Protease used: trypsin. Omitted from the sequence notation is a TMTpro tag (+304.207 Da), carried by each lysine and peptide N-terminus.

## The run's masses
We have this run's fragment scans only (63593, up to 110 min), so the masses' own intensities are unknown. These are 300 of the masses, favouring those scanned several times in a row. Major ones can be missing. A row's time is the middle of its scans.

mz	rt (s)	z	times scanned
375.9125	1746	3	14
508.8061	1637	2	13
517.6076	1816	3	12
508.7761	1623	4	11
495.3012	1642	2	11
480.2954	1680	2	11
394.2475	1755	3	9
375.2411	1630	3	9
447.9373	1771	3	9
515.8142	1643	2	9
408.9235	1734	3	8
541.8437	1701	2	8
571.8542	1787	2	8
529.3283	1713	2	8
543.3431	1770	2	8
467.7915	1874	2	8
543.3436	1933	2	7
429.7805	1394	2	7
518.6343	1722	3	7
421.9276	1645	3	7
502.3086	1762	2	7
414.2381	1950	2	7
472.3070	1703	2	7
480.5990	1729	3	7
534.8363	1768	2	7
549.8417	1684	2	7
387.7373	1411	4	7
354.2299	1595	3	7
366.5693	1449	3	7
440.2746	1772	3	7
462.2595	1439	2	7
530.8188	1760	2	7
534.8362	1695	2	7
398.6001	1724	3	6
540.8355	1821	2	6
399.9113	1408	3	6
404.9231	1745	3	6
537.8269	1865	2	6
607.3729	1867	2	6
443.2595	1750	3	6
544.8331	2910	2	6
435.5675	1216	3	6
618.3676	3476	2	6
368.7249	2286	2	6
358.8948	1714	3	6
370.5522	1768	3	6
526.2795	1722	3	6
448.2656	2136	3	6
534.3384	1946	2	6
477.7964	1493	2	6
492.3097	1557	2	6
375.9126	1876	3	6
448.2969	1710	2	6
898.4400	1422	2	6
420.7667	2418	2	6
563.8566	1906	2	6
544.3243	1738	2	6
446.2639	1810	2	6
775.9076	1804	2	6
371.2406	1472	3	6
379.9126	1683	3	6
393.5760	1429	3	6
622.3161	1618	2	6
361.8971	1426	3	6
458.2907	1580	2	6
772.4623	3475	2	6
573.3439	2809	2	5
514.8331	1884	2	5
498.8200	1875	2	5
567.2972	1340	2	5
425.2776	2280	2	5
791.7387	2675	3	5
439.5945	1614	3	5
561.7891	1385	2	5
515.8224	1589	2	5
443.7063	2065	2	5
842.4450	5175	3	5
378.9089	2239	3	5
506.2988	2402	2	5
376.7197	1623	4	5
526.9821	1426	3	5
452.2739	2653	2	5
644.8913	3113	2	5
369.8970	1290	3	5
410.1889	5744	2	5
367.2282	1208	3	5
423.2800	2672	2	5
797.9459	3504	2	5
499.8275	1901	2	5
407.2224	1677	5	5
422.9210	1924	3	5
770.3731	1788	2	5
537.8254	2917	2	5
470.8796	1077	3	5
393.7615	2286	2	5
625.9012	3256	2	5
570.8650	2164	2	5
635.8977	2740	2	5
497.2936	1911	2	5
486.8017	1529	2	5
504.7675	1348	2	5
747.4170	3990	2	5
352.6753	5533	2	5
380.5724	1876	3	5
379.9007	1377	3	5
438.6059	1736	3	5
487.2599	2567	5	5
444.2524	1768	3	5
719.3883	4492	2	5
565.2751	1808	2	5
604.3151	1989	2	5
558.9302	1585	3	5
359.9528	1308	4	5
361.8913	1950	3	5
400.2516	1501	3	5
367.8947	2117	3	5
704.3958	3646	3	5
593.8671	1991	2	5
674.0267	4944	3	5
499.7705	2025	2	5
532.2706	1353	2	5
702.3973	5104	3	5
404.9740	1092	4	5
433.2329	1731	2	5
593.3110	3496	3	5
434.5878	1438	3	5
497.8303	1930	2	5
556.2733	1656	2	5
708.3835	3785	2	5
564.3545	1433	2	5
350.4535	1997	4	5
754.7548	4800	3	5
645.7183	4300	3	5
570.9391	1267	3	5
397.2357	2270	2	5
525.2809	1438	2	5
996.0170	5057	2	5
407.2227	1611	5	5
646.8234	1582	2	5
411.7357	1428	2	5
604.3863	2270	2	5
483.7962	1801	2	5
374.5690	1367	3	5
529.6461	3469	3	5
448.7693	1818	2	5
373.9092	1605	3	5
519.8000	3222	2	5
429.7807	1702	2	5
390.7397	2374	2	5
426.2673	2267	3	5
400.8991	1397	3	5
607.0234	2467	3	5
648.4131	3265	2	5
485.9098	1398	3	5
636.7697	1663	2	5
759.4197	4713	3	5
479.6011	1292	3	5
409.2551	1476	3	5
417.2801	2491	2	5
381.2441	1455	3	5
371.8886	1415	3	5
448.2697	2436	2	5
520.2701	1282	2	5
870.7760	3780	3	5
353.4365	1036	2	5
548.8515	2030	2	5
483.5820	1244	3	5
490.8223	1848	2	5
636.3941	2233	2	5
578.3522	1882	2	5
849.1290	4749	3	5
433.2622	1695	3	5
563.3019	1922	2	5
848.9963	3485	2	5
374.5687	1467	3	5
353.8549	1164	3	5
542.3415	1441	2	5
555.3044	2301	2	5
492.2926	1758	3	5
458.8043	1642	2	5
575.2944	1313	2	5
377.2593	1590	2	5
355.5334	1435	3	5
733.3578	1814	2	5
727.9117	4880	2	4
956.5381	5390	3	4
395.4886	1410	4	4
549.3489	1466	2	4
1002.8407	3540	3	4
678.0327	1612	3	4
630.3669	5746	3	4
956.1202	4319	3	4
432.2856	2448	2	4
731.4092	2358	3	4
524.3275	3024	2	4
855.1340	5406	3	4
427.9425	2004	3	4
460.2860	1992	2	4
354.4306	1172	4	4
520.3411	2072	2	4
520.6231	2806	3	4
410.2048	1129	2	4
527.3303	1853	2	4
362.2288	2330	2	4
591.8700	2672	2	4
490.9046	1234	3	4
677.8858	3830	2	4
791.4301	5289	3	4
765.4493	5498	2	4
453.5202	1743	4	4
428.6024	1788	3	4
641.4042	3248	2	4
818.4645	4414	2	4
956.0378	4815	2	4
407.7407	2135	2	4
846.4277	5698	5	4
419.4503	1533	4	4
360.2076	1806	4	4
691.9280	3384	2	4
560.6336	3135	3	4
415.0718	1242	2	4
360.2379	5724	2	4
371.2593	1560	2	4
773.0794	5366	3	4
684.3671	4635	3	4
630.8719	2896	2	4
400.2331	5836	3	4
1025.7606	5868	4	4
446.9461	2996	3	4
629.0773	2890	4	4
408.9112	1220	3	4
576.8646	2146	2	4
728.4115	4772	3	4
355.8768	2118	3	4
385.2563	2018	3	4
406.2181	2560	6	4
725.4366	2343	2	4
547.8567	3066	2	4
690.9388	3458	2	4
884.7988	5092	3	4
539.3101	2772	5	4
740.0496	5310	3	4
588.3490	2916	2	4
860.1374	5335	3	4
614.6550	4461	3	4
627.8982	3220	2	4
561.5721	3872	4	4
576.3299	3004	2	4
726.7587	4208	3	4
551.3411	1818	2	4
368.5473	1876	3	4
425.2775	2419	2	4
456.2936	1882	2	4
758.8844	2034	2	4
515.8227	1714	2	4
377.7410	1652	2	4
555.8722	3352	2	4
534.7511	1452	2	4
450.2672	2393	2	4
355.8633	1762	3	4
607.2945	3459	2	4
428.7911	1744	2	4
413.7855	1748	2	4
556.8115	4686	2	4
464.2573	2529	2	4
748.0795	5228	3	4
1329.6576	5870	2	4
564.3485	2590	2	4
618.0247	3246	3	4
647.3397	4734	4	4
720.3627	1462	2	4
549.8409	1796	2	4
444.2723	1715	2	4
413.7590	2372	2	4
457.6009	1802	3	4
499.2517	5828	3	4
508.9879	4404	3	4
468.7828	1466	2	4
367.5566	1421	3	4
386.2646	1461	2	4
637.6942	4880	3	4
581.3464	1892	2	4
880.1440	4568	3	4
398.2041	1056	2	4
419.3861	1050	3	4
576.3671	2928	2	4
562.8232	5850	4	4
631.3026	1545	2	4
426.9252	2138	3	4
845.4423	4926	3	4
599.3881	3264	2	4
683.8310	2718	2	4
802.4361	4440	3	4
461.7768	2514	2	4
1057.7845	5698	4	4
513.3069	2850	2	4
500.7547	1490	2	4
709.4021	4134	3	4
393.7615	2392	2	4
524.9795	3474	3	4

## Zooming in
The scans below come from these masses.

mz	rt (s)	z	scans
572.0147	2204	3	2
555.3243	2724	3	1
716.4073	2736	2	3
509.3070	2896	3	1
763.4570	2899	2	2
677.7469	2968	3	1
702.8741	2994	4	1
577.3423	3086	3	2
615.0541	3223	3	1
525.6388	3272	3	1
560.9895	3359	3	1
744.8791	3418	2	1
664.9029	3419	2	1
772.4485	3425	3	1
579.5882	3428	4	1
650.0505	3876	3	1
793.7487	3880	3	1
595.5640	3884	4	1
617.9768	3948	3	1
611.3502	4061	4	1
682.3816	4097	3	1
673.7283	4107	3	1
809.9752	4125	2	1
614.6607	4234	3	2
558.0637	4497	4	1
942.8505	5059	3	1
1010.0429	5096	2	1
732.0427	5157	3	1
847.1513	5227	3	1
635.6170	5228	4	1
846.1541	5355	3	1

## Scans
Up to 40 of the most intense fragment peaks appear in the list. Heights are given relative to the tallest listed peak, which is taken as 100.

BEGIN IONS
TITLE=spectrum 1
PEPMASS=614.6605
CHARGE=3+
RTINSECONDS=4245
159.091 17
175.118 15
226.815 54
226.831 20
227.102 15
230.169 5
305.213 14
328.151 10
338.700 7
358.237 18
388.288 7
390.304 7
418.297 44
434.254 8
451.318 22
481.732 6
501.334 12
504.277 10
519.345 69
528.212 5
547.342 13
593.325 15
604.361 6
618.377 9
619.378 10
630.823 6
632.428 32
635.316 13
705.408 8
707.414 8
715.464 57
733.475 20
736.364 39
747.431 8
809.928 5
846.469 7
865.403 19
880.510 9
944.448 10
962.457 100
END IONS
Fragment ions: 175.118 y1 | 504.277 y4 | 635.316 y5 | 736.364 y6 | 865.403 y7 | 962.457 y8 | 481.732 y8²⁺ | 418.297 b1 | 519.345 b2 | 632.428 b3 | 733.475 b4 | 880.510 b5 | 944.448 y8-H2O | 501.334 b2-H2O | 715.464 b4-H2O | 390.304 a1 | 593.325 parent-CH4SO³⁺ | 227.102 internal PE | 328.151 internal PET | 305.213 tag ion
Ranking:
#1 LTLTM[+15.9949]PETMSIER | high

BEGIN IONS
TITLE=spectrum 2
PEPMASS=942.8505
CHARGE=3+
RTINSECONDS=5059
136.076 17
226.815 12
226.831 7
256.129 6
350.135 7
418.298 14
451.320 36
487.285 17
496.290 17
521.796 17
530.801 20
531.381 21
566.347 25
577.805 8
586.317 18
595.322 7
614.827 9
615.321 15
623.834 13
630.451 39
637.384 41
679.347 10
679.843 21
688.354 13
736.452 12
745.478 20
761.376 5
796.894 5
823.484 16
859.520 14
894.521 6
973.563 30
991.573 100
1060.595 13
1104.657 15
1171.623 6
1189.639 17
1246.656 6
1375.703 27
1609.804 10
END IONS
Fragment ions: 451.320 y1 | 566.347 y2 | 637.384 y3 | 736.452 y4 | 823.484 y5 | 894.521 y6 | 991.573 y7 | 496.290 y7²⁺ | 1104.657 y8 | 418.298 b1 | 531.381 b2 | 630.451 b3 | 745.478 b4 | 859.520 b5 | 973.563 b6 | 1060.595 b7 | 1189.639 b8 | 1246.656 b9 | 1375.703 b10 | 1609.804 b12 | 487.285 y7-H2O²⁺ | 1171.623 b8-H2O | 256.129 internal PAS | 350.135 internal GEY | 136.076 Y immonium
Ranking:
#1 LLVDNNSEGEYAIIPASVADK | high

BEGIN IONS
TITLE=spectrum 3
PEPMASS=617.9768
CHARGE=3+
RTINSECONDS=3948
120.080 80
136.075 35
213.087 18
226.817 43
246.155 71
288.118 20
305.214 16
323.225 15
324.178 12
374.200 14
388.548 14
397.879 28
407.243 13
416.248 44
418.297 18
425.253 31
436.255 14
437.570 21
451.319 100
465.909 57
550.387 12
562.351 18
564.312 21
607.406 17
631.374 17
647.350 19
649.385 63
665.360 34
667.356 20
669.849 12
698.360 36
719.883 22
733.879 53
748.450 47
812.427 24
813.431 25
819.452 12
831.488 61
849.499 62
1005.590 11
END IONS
Fragment ions: no ion series assigned
Ranking: not identified

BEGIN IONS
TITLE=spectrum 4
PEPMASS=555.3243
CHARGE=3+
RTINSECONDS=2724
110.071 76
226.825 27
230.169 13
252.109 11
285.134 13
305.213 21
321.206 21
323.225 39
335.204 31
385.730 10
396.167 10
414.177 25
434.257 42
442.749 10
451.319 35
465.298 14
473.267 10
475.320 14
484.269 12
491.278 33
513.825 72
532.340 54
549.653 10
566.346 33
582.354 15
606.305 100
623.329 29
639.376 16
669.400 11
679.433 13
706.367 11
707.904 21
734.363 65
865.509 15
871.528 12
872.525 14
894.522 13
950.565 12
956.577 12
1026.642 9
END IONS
Fragment ions: 451.319 y1 | 566.346 y2 | 679.433 y3 | 894.522 y6 | 475.320 b2 | 532.340 b3 | 669.400 b4 | 335.204 b4²⁺ | 385.730 b5²⁺ | 442.749 b7²⁺ | 484.269 b8-H2O²⁺ | 549.653 parent-NH3³⁺ | 110.071 H immonium | 305.213 tag ion
Ranking:
#1 GLGHTGGTLDK | high

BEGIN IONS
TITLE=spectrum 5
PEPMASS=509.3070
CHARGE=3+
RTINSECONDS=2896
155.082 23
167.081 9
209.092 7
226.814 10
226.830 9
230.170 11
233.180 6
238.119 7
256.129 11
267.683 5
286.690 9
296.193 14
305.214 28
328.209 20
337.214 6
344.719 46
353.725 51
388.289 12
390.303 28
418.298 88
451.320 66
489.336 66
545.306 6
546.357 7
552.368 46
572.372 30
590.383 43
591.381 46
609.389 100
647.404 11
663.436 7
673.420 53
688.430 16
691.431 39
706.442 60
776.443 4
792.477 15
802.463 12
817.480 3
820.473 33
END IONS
Fragment ions: 451.320 y1 | 552.368 y2 | 609.389 y3 | 706.442 y4 | 353.725 y4²⁺ | 418.298 b1 | 489.336 b2 | 590.383 b3 | 691.431 b4 | 820.473 b5 | 267.683 y2-H2O²⁺ | 591.381 y3-H2O | 296.193 y3-H2O²⁺ | 688.430 y4-H2O | 344.719 y4-H2O²⁺ | 817.480 y5-H2O | 572.372 b3-H2O | 673.420 b4-H2O | 802.463 b5-H2O | 390.303 a1 | 663.436 a4 | 792.477 a5 | 155.082 internal PG | 238.119 internal PGT-H2O | 256.129 internal PGT | 305.214 tag ion
Ranking:
#1 IATTEPGTK | high

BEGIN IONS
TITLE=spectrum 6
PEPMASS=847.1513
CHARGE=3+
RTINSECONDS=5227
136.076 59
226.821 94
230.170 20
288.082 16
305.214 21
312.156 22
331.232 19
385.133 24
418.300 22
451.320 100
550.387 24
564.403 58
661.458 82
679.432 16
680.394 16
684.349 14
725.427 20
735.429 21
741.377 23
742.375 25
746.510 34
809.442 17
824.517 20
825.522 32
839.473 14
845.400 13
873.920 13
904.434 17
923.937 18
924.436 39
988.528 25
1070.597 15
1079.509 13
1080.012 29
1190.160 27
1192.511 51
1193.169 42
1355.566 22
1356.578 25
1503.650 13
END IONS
Fragment ions: 451.320 y1 | 564.403 y2 | 679.432 y3 | 1070.597 y6 | 418.300 b1 | 680.394 b3 | 809.442 b4 | 735.429 b7²⁺ | 988.528 b11²⁺ | 136.076 Y immonium | 305.214 tag ion
Ranking:
#1 LFDEIKDYEVDLK | high

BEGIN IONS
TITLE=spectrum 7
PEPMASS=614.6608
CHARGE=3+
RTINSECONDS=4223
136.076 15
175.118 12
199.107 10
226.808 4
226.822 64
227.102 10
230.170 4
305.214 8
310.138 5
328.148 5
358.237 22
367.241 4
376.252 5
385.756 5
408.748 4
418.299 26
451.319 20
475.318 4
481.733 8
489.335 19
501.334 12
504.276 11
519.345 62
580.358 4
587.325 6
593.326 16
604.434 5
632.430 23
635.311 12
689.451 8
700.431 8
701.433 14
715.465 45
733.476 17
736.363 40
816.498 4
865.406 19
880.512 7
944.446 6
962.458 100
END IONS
The same precursor as scan 1 and at about the same time. Shared peaks include that scan's b5, y1, y4, y5, y6, y7, y8 and y8²⁺.
Fragment ions: 175.118 y1 | 504.276 y4 | 635.311 y5 | 736.363 y6 | 865.406 y7 | 962.458 y8 | 481.733 y8²⁺ | 418.299 b1 | 519.345 b2 | 632.430 b3 | 733.476 b4 | 880.512 b5 | 944.446 y8-H2O | 501.334 b2-H2O | 715.465 b4-H2O | 604.434 a3 | 593.326 parent-CH4SO³⁺ | 199.107 internal PE-CO | 227.102 internal PE | 310.138 internal PET-H2O | 328.148 internal PET | 305.214 tag ion
Ranking:
#1 LTLTM[+15.9949]PETMSIER | high

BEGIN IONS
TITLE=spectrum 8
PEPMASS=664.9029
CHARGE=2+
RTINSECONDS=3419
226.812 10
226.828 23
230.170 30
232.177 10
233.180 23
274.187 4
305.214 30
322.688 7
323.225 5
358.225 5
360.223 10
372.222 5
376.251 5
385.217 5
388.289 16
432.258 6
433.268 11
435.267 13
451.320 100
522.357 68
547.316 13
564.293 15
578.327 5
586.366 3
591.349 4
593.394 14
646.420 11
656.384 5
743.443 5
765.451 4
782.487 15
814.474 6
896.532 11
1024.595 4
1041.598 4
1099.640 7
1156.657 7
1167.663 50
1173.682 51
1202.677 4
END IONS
Fragment ions: 586.366 y5 | 782.487 y7 | 896.532 y8 | 433.268 b1 | 547.316 b2 | 743.443 b4 | 814.474 b5 | 1041.598 b7 | 385.217 y3-NH3 | 656.384 parent-NH3²⁺ | 305.214 tag ion
Ranking:
#1 QNPVAINLR | fairly high

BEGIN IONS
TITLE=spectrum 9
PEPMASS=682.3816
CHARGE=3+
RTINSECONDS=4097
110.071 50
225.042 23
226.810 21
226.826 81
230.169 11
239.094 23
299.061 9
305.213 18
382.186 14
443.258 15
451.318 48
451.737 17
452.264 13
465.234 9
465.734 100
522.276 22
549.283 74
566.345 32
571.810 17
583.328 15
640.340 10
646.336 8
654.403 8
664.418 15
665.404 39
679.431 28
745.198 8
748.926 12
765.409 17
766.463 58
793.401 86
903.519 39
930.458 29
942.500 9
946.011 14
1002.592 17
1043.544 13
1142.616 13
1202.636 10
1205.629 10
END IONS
Fragment ions: 451.318 y1 | 566.345 y2 | 679.431 y3 | 766.463 y4 | 903.519 y5 | 452.264 y5²⁺ | 1002.592 y6 | 748.926 y10²⁺ | 549.283 b2 | 646.336 b3 | 793.401 b4 | 930.458 b5 | 465.734 b5²⁺ | 1043.544 b6 | 522.276 b6²⁺ | 1142.616 b7 | 571.810 b7²⁺ | 640.340 b8²⁺ | 443.258 y5-H2O²⁺ | 765.409 a4 | 382.186 internal PFH | 110.071 H immonium | 305.213 tag ion
Ranking:
#1 EDPFHIVHSIDK | medium
#2 EDPFHLVHSIDK | very low
The sequence fits with Ile and with Leu.

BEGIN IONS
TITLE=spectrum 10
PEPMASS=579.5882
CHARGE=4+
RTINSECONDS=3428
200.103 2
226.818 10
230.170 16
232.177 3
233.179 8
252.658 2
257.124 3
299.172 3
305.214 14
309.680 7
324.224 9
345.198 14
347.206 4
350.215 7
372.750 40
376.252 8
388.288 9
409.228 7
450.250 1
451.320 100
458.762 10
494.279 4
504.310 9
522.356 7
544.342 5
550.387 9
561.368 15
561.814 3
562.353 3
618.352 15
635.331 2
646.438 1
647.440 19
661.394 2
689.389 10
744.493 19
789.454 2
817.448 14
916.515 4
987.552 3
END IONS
Fragment ions: 451.320 y1 | 550.387 y2 | 647.440 y3 | 324.224 y3²⁺ | 744.493 y4 | 372.750 y4²⁺ | 376.252 b1 | 504.310 b2 | 618.352 b3 | 689.389 b4 | 817.448 b5 | 916.515 b6 | 987.552 b7 | 661.394 a4 | 789.454 a5 | 200.103 internal AQ | 257.124 internal AGQ | 299.172 internal AQV | 305.214 tag ion
Ranking:
#1 AQNAQVAAGQLGGTPPVK | high

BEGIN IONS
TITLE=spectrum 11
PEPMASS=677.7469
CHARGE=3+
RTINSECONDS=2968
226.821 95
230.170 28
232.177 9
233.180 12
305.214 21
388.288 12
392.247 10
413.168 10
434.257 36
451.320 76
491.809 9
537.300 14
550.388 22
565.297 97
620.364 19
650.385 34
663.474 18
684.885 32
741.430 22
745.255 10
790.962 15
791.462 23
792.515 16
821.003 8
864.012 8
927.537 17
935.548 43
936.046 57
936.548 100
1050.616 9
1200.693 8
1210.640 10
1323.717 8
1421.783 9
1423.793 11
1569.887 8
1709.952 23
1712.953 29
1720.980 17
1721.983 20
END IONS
Fragment ions: 451.320 y1 | 550.388 y2 | 663.474 y3 | 792.515 y4 | 392.247 b1 | 491.809 b4²⁺ | 620.364 b6²⁺ | 684.885 b7²⁺ | 741.430 b8²⁺ | 790.962 b9²⁺ | 305.214 tag ion | 791.462 b9²⁺ 13C
Ranking:
#1 SSAKQEELVK | high

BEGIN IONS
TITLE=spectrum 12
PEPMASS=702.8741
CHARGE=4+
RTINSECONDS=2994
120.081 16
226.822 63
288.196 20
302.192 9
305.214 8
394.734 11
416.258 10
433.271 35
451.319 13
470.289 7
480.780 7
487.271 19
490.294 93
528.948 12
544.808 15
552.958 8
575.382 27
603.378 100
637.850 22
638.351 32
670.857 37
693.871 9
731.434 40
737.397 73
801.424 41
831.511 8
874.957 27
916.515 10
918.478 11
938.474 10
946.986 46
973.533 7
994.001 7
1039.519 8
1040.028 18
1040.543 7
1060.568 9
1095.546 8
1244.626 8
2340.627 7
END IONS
Fragment ions: 831.511 y4 | 416.258 y4²⁺ | 480.780 y5²⁺ | 544.808 y6²⁺ | 637.850 y7²⁺ | 737.397 y9²⁺ | 801.424 y10²⁺ | 874.957 y11²⁺ | 918.478 y12²⁺ | 946.986 y13²⁺ | 1039.519 y15²⁺ | 433.271 b1 | 490.294 b2 | 603.378 b3 | 731.434 b4 | 916.515 b6 | 973.533 b7 | 1060.568 b8 | 938.474 y13-NH3²⁺ | 575.382 a3 | 120.081 F immonium | 305.214 tag ion | 638.351 y7²⁺ 13C | 1040.028 y15²⁺ 13C
Ranking:
#1 QGIQGQGSFQAQWQESHKR | high

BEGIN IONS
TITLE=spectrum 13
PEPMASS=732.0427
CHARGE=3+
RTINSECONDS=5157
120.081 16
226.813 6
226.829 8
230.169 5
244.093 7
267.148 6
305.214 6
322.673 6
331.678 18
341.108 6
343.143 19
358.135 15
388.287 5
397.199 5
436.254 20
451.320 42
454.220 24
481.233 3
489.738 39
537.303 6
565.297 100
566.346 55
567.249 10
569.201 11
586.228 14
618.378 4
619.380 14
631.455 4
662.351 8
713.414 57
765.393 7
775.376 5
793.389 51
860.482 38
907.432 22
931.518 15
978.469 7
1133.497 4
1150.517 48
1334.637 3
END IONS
Fragment ions: 451.320 y1 | 566.346 y2 | 713.414 y3 | 860.482 y4 | 931.518 y5 | 436.254 b1 | 565.297 b2 | 662.351 b3 | 793.389 b4 | 907.432 b5 | 978.469 b6 | 1150.517 b8 | 1334.637 b10 | 775.376 b4-H2O | 1133.497 b8-NH3 | 537.303 a2 | 765.393 a4 | 244.093 internal AGD | 343.143 internal PMN | 358.135 internal NAGD | 586.228 internal PMNAGD | 120.081 F immonium | 305.214 tag ion
Ranking:
#1 MEPMNAGDLAFFDK | medium
#2 MEPMNAGDIAFFDK | very low
The sequence fits with Ile and with Leu.

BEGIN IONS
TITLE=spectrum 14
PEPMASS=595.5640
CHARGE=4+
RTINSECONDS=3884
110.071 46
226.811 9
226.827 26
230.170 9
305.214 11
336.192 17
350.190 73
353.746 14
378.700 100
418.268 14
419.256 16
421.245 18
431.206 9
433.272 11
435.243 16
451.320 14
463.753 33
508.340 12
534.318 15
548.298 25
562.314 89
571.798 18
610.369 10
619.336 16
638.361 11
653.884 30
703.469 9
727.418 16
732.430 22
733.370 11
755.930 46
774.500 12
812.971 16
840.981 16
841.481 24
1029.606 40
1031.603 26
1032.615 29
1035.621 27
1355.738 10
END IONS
Fragment ions: 451.320 y1 | 508.340 y2 | 732.430 y4 | 638.361 y8²⁺ | 419.256 b1 | 548.298 b2 | 619.336 b3 | 431.206 internal PFW | 110.071 H immonium | 305.214 tag ion
Ranking:
#1 NEANNQEPFWLHSGK | high

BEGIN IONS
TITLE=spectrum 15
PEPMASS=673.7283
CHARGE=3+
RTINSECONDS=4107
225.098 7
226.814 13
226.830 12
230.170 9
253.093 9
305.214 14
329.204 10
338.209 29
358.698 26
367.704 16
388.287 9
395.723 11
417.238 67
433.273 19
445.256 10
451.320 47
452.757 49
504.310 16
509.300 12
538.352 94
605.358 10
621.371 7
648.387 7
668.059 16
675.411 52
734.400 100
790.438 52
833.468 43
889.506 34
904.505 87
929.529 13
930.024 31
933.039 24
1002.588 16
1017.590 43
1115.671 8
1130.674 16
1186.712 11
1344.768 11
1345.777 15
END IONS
Fragment ions: 451.320 y1 | 538.352 y2 | 675.411 y3 | 338.209 y3²⁺ | 790.438 y4 | 395.723 y4²⁺ | 889.506 y5 | 445.256 y5²⁺ | 1002.588 y6 | 1115.671 y7 | 1186.712 y8 | 433.273 b1 | 504.310 b2 | 605.358 b3 | 734.400 b4 | 833.468 b5 | 904.505 b6 | 1017.590 b7 | 1130.674 b8 | 1344.768 b10 | 329.204 y3-H2O²⁺ | 668.059 parent-NH3³⁺ | 225.098 internal HS | 253.093 internal DH | 305.214 tag ion | 1345.777 b10 13C
Ranking:
#1 QATEVALLVDHSK | high

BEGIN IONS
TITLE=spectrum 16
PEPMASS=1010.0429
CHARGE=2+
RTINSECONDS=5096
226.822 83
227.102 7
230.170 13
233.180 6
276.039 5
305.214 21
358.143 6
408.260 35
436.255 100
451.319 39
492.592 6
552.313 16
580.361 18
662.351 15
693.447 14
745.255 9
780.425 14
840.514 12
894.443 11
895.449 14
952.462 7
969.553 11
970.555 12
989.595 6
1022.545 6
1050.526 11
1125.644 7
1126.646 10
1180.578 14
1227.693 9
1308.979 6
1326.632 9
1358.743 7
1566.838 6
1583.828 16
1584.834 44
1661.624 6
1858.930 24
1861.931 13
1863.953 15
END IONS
Fragment ions: 451.319 y1 | 580.361 y2 | 693.447 y3 | 840.514 y4 | 969.553 y5 | 1125.644 y7 | 1583.828 y11 | 436.255 b1 | 662.351 b3 | 894.443 b5 | 1050.526 b7 | 1326.632 b9 | 408.260 a1 | 227.102 internal PE | 358.143 internal PEM | 305.214 tag ion | 970.555 y5 13C | 1126.646 y7 13C
Ranking:
#1 MPEMTGVEFLEK | high

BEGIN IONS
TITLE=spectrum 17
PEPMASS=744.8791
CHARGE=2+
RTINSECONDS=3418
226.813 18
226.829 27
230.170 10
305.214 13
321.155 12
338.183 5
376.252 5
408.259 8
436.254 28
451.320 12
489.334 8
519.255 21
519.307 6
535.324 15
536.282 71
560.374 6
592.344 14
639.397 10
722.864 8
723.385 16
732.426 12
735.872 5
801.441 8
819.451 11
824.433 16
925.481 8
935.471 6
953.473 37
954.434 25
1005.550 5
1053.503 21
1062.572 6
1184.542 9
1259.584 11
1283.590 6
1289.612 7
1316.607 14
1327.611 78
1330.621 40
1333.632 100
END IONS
Fragment ions: 338.183 y2 | 536.282 y4 | 954.434 y8 | 1053.503 y9 | 436.254 b1 | 535.324 b2 | 592.344 b3 | 723.385 b4 | 824.433 b5 | 953.473 b6 | 321.155 y2-NH3 | 519.255 y4-NH3 | 935.471 b6-H2O | 408.259 a1 | 925.481 a6 | 735.872 parent-H2O²⁺ | 305.214 tag ion
Ranking:
#1 MVGMTEPTYR | high

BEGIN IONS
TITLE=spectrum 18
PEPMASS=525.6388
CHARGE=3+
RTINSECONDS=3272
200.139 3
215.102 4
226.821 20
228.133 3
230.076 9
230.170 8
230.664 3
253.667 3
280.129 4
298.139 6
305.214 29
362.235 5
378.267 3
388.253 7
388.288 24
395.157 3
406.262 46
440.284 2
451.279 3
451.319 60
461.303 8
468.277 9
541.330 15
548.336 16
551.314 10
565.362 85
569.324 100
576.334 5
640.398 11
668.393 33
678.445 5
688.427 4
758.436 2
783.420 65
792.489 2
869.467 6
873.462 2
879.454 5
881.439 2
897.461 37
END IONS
Fragment ions: 451.319 y1 | 565.362 y2 | 678.445 y3 | 792.489 y4 | 406.262 b1 | 569.324 b2 | 668.393 b3 | 783.420 b4 | 897.461 b5 | 548.336 y2-NH3 | 551.314 b2-H2O | 879.454 b5-H2O | 378.267 a1 | 541.330 a2 | 640.398 a3 | 869.467 a5 | 200.139 internal NL-CO | 215.102 internal VD | 228.133 internal NL | 230.076 internal DN | 305.214 tag ion
Ranking:
#1 TYVDNLNK | high

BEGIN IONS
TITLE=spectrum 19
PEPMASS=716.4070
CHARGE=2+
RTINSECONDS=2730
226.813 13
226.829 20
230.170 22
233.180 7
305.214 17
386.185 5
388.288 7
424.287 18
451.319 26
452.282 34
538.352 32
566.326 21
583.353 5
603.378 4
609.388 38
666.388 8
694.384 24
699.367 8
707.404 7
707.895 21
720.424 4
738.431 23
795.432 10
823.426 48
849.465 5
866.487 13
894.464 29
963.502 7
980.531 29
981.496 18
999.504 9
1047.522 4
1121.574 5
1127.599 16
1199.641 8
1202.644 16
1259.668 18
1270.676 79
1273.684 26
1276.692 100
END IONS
Fragment ions: 451.319 y1 | 538.352 y2 | 609.388 y3 | 738.431 y4 | 866.487 y5 | 980.531 y6 | 452.282 b1 | 566.326 b2 | 694.384 b3 | 823.426 b4 | 894.464 b5 | 981.496 b6 | 720.424 y4-H2O | 849.465 y5-NH3 | 424.287 a1 | 666.388 a3 | 795.432 a4 | 707.404 parent-H2O²⁺ | 707.895 parent-NH3²⁺ | 305.214 tag ion
Ranking:
#1 FNQEASK | high

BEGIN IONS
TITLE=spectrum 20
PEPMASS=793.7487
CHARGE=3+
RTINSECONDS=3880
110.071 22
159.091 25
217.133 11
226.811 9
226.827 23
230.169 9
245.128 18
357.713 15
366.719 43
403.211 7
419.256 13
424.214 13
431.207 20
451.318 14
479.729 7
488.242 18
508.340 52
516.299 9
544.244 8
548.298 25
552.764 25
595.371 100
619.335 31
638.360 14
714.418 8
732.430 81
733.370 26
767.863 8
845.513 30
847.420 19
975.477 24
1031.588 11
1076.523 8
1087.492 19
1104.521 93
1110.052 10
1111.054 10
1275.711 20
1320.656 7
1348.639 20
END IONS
The same neutral mass as scan 14, at another charge and at about the same time. Recurring here: scan 14's b1, b2, b3, y1, y2, y4 and y8²⁺.
Fragment ions: 451.318 y1 | 508.340 y2 | 595.371 y3 | 732.430 y4 | 366.719 y4²⁺ | 845.513 y5 | 1031.588 y6 | 516.299 y6²⁺ | 1275.711 y8 | 638.360 y8²⁺ | 419.256 b1 | 548.298 b2 | 619.335 b3 | 847.420 b5 | 975.477 b6 | 1104.521 b7 | 1348.639 b9 | 714.418 y4-H2O | 357.713 y4-H2O²⁺ | 1087.492 b7-NH3 | 1076.523 a7 | 217.133 internal PF-CO | 245.128 internal PF | 431.207 internal PFW | 110.071 H immonium | 159.091 W immonium
Ranking:
#1 NEANNQEPFWLHSGK | high

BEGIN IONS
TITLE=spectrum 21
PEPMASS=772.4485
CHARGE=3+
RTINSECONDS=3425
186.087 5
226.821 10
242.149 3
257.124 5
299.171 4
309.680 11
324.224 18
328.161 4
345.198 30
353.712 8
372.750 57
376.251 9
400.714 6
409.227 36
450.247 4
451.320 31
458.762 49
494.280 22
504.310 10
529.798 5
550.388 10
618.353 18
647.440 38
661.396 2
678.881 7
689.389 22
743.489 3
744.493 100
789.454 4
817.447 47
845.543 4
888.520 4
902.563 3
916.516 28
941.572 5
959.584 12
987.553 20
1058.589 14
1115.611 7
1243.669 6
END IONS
The same neutral mass as scan 10, at another charge and at about the same time. The peaks in common include scan 10's b6, b7, y1, y2, y3, y3²⁺, y4 and y4²⁺.
Fragment ions: 451.320 y1 | 550.388 y2 | 647.440 y3 | 324.224 y3²⁺ | 744.493 y4 | 372.750 y4²⁺ | 845.543 y5 | 902.563 y6 | 959.584 y7 | 376.251 b1 | 504.310 b2 | 618.353 b3 | 689.389 b4 | 817.447 b5 | 916.516 b6 | 987.553 b7 | 1058.589 b8 | 1115.611 b9 | 1243.669 b10 | 941.572 y7-H2O | 661.396 a4 | 789.454 a5 | 888.520 a6 | 186.087 internal NA | 242.149 internal QL | 257.124 internal AGQ | 299.171 internal AQV | 328.161 internal AAGQ
Ranking:
#1 AQNAQVAAGQLGGTPPVK | high

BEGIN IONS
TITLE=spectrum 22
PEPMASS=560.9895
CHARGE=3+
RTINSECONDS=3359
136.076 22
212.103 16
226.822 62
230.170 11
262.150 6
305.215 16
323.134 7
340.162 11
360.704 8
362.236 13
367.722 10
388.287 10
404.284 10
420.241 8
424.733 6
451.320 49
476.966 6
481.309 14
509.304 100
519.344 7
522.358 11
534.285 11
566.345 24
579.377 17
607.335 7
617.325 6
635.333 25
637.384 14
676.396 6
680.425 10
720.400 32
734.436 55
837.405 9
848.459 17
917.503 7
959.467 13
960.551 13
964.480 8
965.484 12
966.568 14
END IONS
Fragment ions: 451.320 y1 | 566.345 y2 | 637.384 y3 | 734.436 y4 | 367.722 y4²⁺ | 362.236 b1 | 509.304 b2 | 720.400 b4 | 848.459 b5 | 481.309 a2 | 212.103 internal PN | 340.162 internal PNQ | 305.215 tag ion
Ranking:
#1 GFPNQVPADK | high

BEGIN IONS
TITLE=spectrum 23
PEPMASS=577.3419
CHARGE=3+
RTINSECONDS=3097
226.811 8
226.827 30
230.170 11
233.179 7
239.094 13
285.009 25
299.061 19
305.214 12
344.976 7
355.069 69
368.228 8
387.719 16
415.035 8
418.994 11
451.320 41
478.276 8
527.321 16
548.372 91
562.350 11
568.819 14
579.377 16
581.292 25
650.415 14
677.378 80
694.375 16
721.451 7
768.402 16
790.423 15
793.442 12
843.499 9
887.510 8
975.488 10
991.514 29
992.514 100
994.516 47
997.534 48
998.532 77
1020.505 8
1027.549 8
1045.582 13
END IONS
Fragment ions: 451.320 y1 | 548.372 y2 | 843.499 y5 | 527.321 y7²⁺ | 562.350 b3 | 677.378 b4 | 887.510 b6 | 1045.582 b8 | 305.214 tag ion
Ranking:
#1 TVGDPLTGHPK | high

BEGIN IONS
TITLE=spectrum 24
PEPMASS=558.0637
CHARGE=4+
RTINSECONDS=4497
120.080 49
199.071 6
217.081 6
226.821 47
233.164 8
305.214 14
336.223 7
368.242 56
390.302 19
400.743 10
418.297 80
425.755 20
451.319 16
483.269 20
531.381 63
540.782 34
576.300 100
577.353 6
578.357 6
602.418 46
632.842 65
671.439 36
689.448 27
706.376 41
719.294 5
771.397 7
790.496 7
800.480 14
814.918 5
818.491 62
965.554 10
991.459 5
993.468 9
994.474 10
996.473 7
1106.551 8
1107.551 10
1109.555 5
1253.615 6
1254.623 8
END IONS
Fragment ions: 451.319 y1 | 368.242 y3²⁺ | 425.755 y4²⁺ | 483.269 y5²⁺ | 540.782 y6²⁺ | 576.300 y7²⁺ | 632.842 y8²⁺ | 706.376 y9²⁺ | 418.297 b1 | 531.381 b2 | 602.418 b3 | 689.448 b4 | 818.491 b5 | 965.554 b6 | 671.439 b4-H2O | 800.480 b5-H2O | 390.302 a1 | 790.496 a5 | 199.071 internal SE-H2O | 217.081 internal SE | 120.080 F immonium | 305.214 tag ion
Ranking:
#1 IIASEFLADDDQRK | high

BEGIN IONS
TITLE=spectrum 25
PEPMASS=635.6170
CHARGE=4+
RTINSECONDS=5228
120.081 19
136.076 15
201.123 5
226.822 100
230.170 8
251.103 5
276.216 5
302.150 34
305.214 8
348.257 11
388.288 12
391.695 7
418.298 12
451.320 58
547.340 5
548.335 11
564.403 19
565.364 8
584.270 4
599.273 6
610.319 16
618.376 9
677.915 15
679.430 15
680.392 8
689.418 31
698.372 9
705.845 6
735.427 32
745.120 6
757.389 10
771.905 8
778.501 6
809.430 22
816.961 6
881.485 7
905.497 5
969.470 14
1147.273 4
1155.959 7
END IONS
The same neutral mass as scan 6, in a different charge state and at about the same time. Recurring here: that scan's b1, b3, b4, b7²⁺, y1, y2 and y3.
Fragment ions: 451.320 y1 | 564.403 y2 | 679.430 y3 | 778.501 y4 | 418.298 b1 | 565.364 b2 | 680.392 b3 | 809.430 b4 | 677.915 b6²⁺ | 735.427 b7²⁺ | 816.961 b8²⁺ | 881.485 b9²⁺ | 548.335 internal KD | 120.081 F immonium | 136.076 Y immonium | 305.214 tag ion
Ranking:
#1 LFDEIKDYEVDLK | high

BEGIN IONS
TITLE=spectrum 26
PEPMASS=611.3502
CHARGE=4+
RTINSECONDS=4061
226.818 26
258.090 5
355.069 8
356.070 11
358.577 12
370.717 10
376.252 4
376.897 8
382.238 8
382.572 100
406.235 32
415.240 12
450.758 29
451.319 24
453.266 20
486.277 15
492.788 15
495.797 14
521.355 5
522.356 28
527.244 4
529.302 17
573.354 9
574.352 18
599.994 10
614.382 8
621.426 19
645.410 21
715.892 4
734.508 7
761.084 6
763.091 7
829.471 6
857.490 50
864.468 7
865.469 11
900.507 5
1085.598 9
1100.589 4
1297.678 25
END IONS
Fragment ions: 645.410 y5 | 857.490 y7 | 1085.598 y9 | 1297.678 y11 | 573.354 b4²⁺ | 382.572 b4³⁺ | 453.266 b6³⁺ | 529.302 b8³⁺ | 599.994 b10³⁺
Ranking:
#1 HRKDPDLDPDLLMLR | fairly high
Looks chimeric with: APTPSAAAELVAK, charge 3, m/z 612.04; its peaks: 451.319 y1 | 522.356 y2 | 574.352 b3 | 621.426 y3 | 734.508 y4 | 829.471 b6 | 900.507 b7 | 1100.589 b9

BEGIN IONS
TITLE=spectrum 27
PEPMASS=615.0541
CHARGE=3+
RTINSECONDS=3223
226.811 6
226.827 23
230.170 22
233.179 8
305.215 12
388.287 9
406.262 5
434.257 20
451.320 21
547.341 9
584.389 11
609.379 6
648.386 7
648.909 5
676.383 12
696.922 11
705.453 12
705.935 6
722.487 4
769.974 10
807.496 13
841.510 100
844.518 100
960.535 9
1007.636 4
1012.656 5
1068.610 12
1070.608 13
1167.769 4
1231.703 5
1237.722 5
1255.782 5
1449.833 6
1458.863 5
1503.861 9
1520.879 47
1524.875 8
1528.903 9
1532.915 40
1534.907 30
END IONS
Fragment ions: 451.320 y1 | 1167.769 y5 | 584.389 y5²⁺ | 648.909 y6²⁺ | 705.453 y7²⁺ | 434.257 b1 | 547.341 b2 | 676.383 b3 | 960.535 b6 | 696.922 b7²⁺ | 406.262 a1 | 648.386 a3 | 609.379 parent-NH3³⁺ | 305.215 tag ion
Ranking:
#1 ELEGNLKK | high

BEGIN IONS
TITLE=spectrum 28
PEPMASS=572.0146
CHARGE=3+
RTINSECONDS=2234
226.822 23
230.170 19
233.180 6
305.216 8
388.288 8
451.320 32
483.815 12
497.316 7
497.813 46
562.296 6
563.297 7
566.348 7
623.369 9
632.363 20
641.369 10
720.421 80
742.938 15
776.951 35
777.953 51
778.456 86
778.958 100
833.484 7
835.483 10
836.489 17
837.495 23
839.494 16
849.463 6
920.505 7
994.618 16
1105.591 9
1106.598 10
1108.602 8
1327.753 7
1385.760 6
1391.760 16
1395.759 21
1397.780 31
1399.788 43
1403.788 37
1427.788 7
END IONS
Fragment ions: 451.320 y1 | 566.348 y2 | 623.369 y3 | 720.421 y4 | 849.463 y5 | 920.505 y6 | 994.618 b4 | 497.813 b4²⁺ | 632.363 b7²⁺ | 305.216 tag ion
Ranking:
#1 GKAEPGDK | high

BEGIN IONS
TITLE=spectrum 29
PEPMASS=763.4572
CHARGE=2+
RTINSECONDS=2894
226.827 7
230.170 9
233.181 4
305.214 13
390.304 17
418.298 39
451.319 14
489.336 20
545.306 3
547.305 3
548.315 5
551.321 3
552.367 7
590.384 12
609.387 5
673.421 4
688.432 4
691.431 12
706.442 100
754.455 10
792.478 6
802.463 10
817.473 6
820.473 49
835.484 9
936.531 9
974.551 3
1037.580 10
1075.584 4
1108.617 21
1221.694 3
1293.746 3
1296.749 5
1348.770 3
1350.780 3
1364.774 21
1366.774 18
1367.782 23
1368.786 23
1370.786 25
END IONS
The same neutral mass as scan 5, in a different charge state and at about the same time. The peaks in common include that scan's b2, b3, b4, b5, y1, y2, y3 and y4.
Fragment ions: 451.319 y1 | 552.367 y2 | 609.387 y3 | 706.442 y4 | 835.484 y5 | 936.531 y6 | 1037.580 y7 | 1108.617 y8 | 418.298 b1 | 489.336 b2 | 590.384 b3 | 691.431 b4 | 820.473 b5 | 974.551 b7 | 688.432 y4-H2O | 817.473 y5-H2O | 673.421 b4-H2O | 802.463 b5-H2O | 390.304 a1 | 792.478 a5 | 754.455 parent-H2O²⁺ | 305.214 tag ion
Ranking:
#1 IATTEPGTK | high

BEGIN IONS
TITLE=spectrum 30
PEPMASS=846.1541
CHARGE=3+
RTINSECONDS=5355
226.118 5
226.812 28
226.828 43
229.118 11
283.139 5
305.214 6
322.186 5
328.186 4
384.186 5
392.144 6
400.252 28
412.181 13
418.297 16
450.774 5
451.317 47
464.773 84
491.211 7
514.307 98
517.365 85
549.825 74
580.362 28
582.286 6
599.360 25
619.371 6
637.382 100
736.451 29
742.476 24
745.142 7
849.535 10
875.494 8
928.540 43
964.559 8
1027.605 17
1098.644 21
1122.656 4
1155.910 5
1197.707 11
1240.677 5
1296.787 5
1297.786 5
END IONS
Fragment ions: 451.317 y1 | 580.362 y2 | 637.382 y3 | 736.451 y4 | 849.535 y5 | 964.559 y6 | 1240.677 y8 | 418.297 b1 | 517.365 b2 | 742.476 b4 | 928.540 b6 | 1027.605 b7 | 1098.644 b8 | 1197.707 b9 | 1296.787 b10 | 619.371 y3-H2O | 226.118 internal PQ | 229.118 internal EV | 283.139 internal PQG | 328.186 internal VVE | 392.144 internal EFD | 412.181 internal PQGE | 491.211 internal VEFD | 582.286 internal PQGEVA | 305.214 tag ion | 1297.786 b10 13C
Ranking:
#1 IVPQGEVAVVEFDLVGEK | high

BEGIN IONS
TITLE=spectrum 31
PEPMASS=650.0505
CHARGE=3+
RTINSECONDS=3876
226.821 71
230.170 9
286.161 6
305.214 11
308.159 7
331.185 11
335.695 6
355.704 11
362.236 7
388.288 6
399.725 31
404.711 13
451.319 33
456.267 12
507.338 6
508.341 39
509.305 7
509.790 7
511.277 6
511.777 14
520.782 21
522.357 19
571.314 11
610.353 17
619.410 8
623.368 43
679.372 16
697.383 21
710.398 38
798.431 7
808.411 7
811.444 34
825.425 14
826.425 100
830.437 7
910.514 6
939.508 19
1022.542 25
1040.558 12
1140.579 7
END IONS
Fragment ions: 451.319 y1 | 522.357 y2 | 571.314 b2 | 286.161 b2²⁺ | 335.695 b3²⁺ | 399.725 b4²⁺ | 456.267 b5²⁺ | 305.214 tag ion
Ranking:
#1 EHVQLLSDSLAK | high

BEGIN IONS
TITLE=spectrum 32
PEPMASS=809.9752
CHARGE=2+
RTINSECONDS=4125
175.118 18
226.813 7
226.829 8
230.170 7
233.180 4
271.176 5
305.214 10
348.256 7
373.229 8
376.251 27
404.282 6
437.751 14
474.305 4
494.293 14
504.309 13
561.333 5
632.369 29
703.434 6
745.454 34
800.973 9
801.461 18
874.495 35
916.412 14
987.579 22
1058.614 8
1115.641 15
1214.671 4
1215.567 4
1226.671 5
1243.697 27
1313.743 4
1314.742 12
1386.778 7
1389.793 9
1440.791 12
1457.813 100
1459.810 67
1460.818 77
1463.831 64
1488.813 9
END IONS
Fragment ions: 175.118 y1 | 474.305 y4 | 561.333 y5 | 373.229 y7²⁺ | 437.751 y8²⁺ | 494.293 y9²⁺ | 1115.641 y10 | 1243.697 y11 | 376.251 b1 | 504.309 b2 | 632.369 b3 | 745.454 b4 | 874.495 b5 | 987.579 b6 | 1058.614 b7 | 271.176 y2-NH3 | 1226.671 y11-NH3 | 1214.671 b9-H2O | 1313.743 b10-H2O | 348.256 a1 | 800.973 parent-H2O²⁺ | 801.461 parent-NH3²⁺ | 305.214 tag ion
Ranking:
#1 AQQIELASSVIR | high

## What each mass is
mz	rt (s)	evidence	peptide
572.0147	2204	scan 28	GKAEPGDK
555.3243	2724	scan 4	GLGHTGGTLDK
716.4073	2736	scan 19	FNQEASK
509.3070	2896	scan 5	IATTEPGTK
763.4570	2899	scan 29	IATTEPGTK
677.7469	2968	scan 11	SSAKQEELVK
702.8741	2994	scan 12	QGIQGQGSFQAQWQESHKR
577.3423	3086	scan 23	TVGDPLTGHPK
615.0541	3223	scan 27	ELEGNLKK
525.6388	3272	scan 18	TYVDNLNK
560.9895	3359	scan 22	GFPNQVPADK
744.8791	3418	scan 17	MVGMTEPTYR
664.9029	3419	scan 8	QNPVAINLR
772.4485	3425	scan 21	AQNAQVAAGQLGGTPPVK
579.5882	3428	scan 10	AQNAQVAAGQLGGTPPVK
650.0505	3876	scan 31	EHVQLLSDSLAK
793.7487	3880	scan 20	NEANNQEPFWLHSGK
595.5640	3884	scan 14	NEANNQEPFWLHSGK
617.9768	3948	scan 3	not assigned
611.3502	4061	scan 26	HRKDPDLDPDLLMLR
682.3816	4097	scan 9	EDPFHIVHSIDK (I or L uncertain)
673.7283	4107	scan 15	QATEVALLVDHSK
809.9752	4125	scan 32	AQQIELASSVIR
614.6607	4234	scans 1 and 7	LTLTM[+15.9949]PETMSIER
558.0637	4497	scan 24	IIASEFLADDDQRK
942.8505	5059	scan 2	LLVDNNSEGEYAIIPASVADK
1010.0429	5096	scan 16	MPEMTGVEFLEK
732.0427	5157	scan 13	MEPMNAGDLAFFDK (I or L uncertain)
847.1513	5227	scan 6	LFDEIKDYEVDLK
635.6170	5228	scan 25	LFDEIKDYEVDLK
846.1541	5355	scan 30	IVPQGEVAVVEFDLVGEK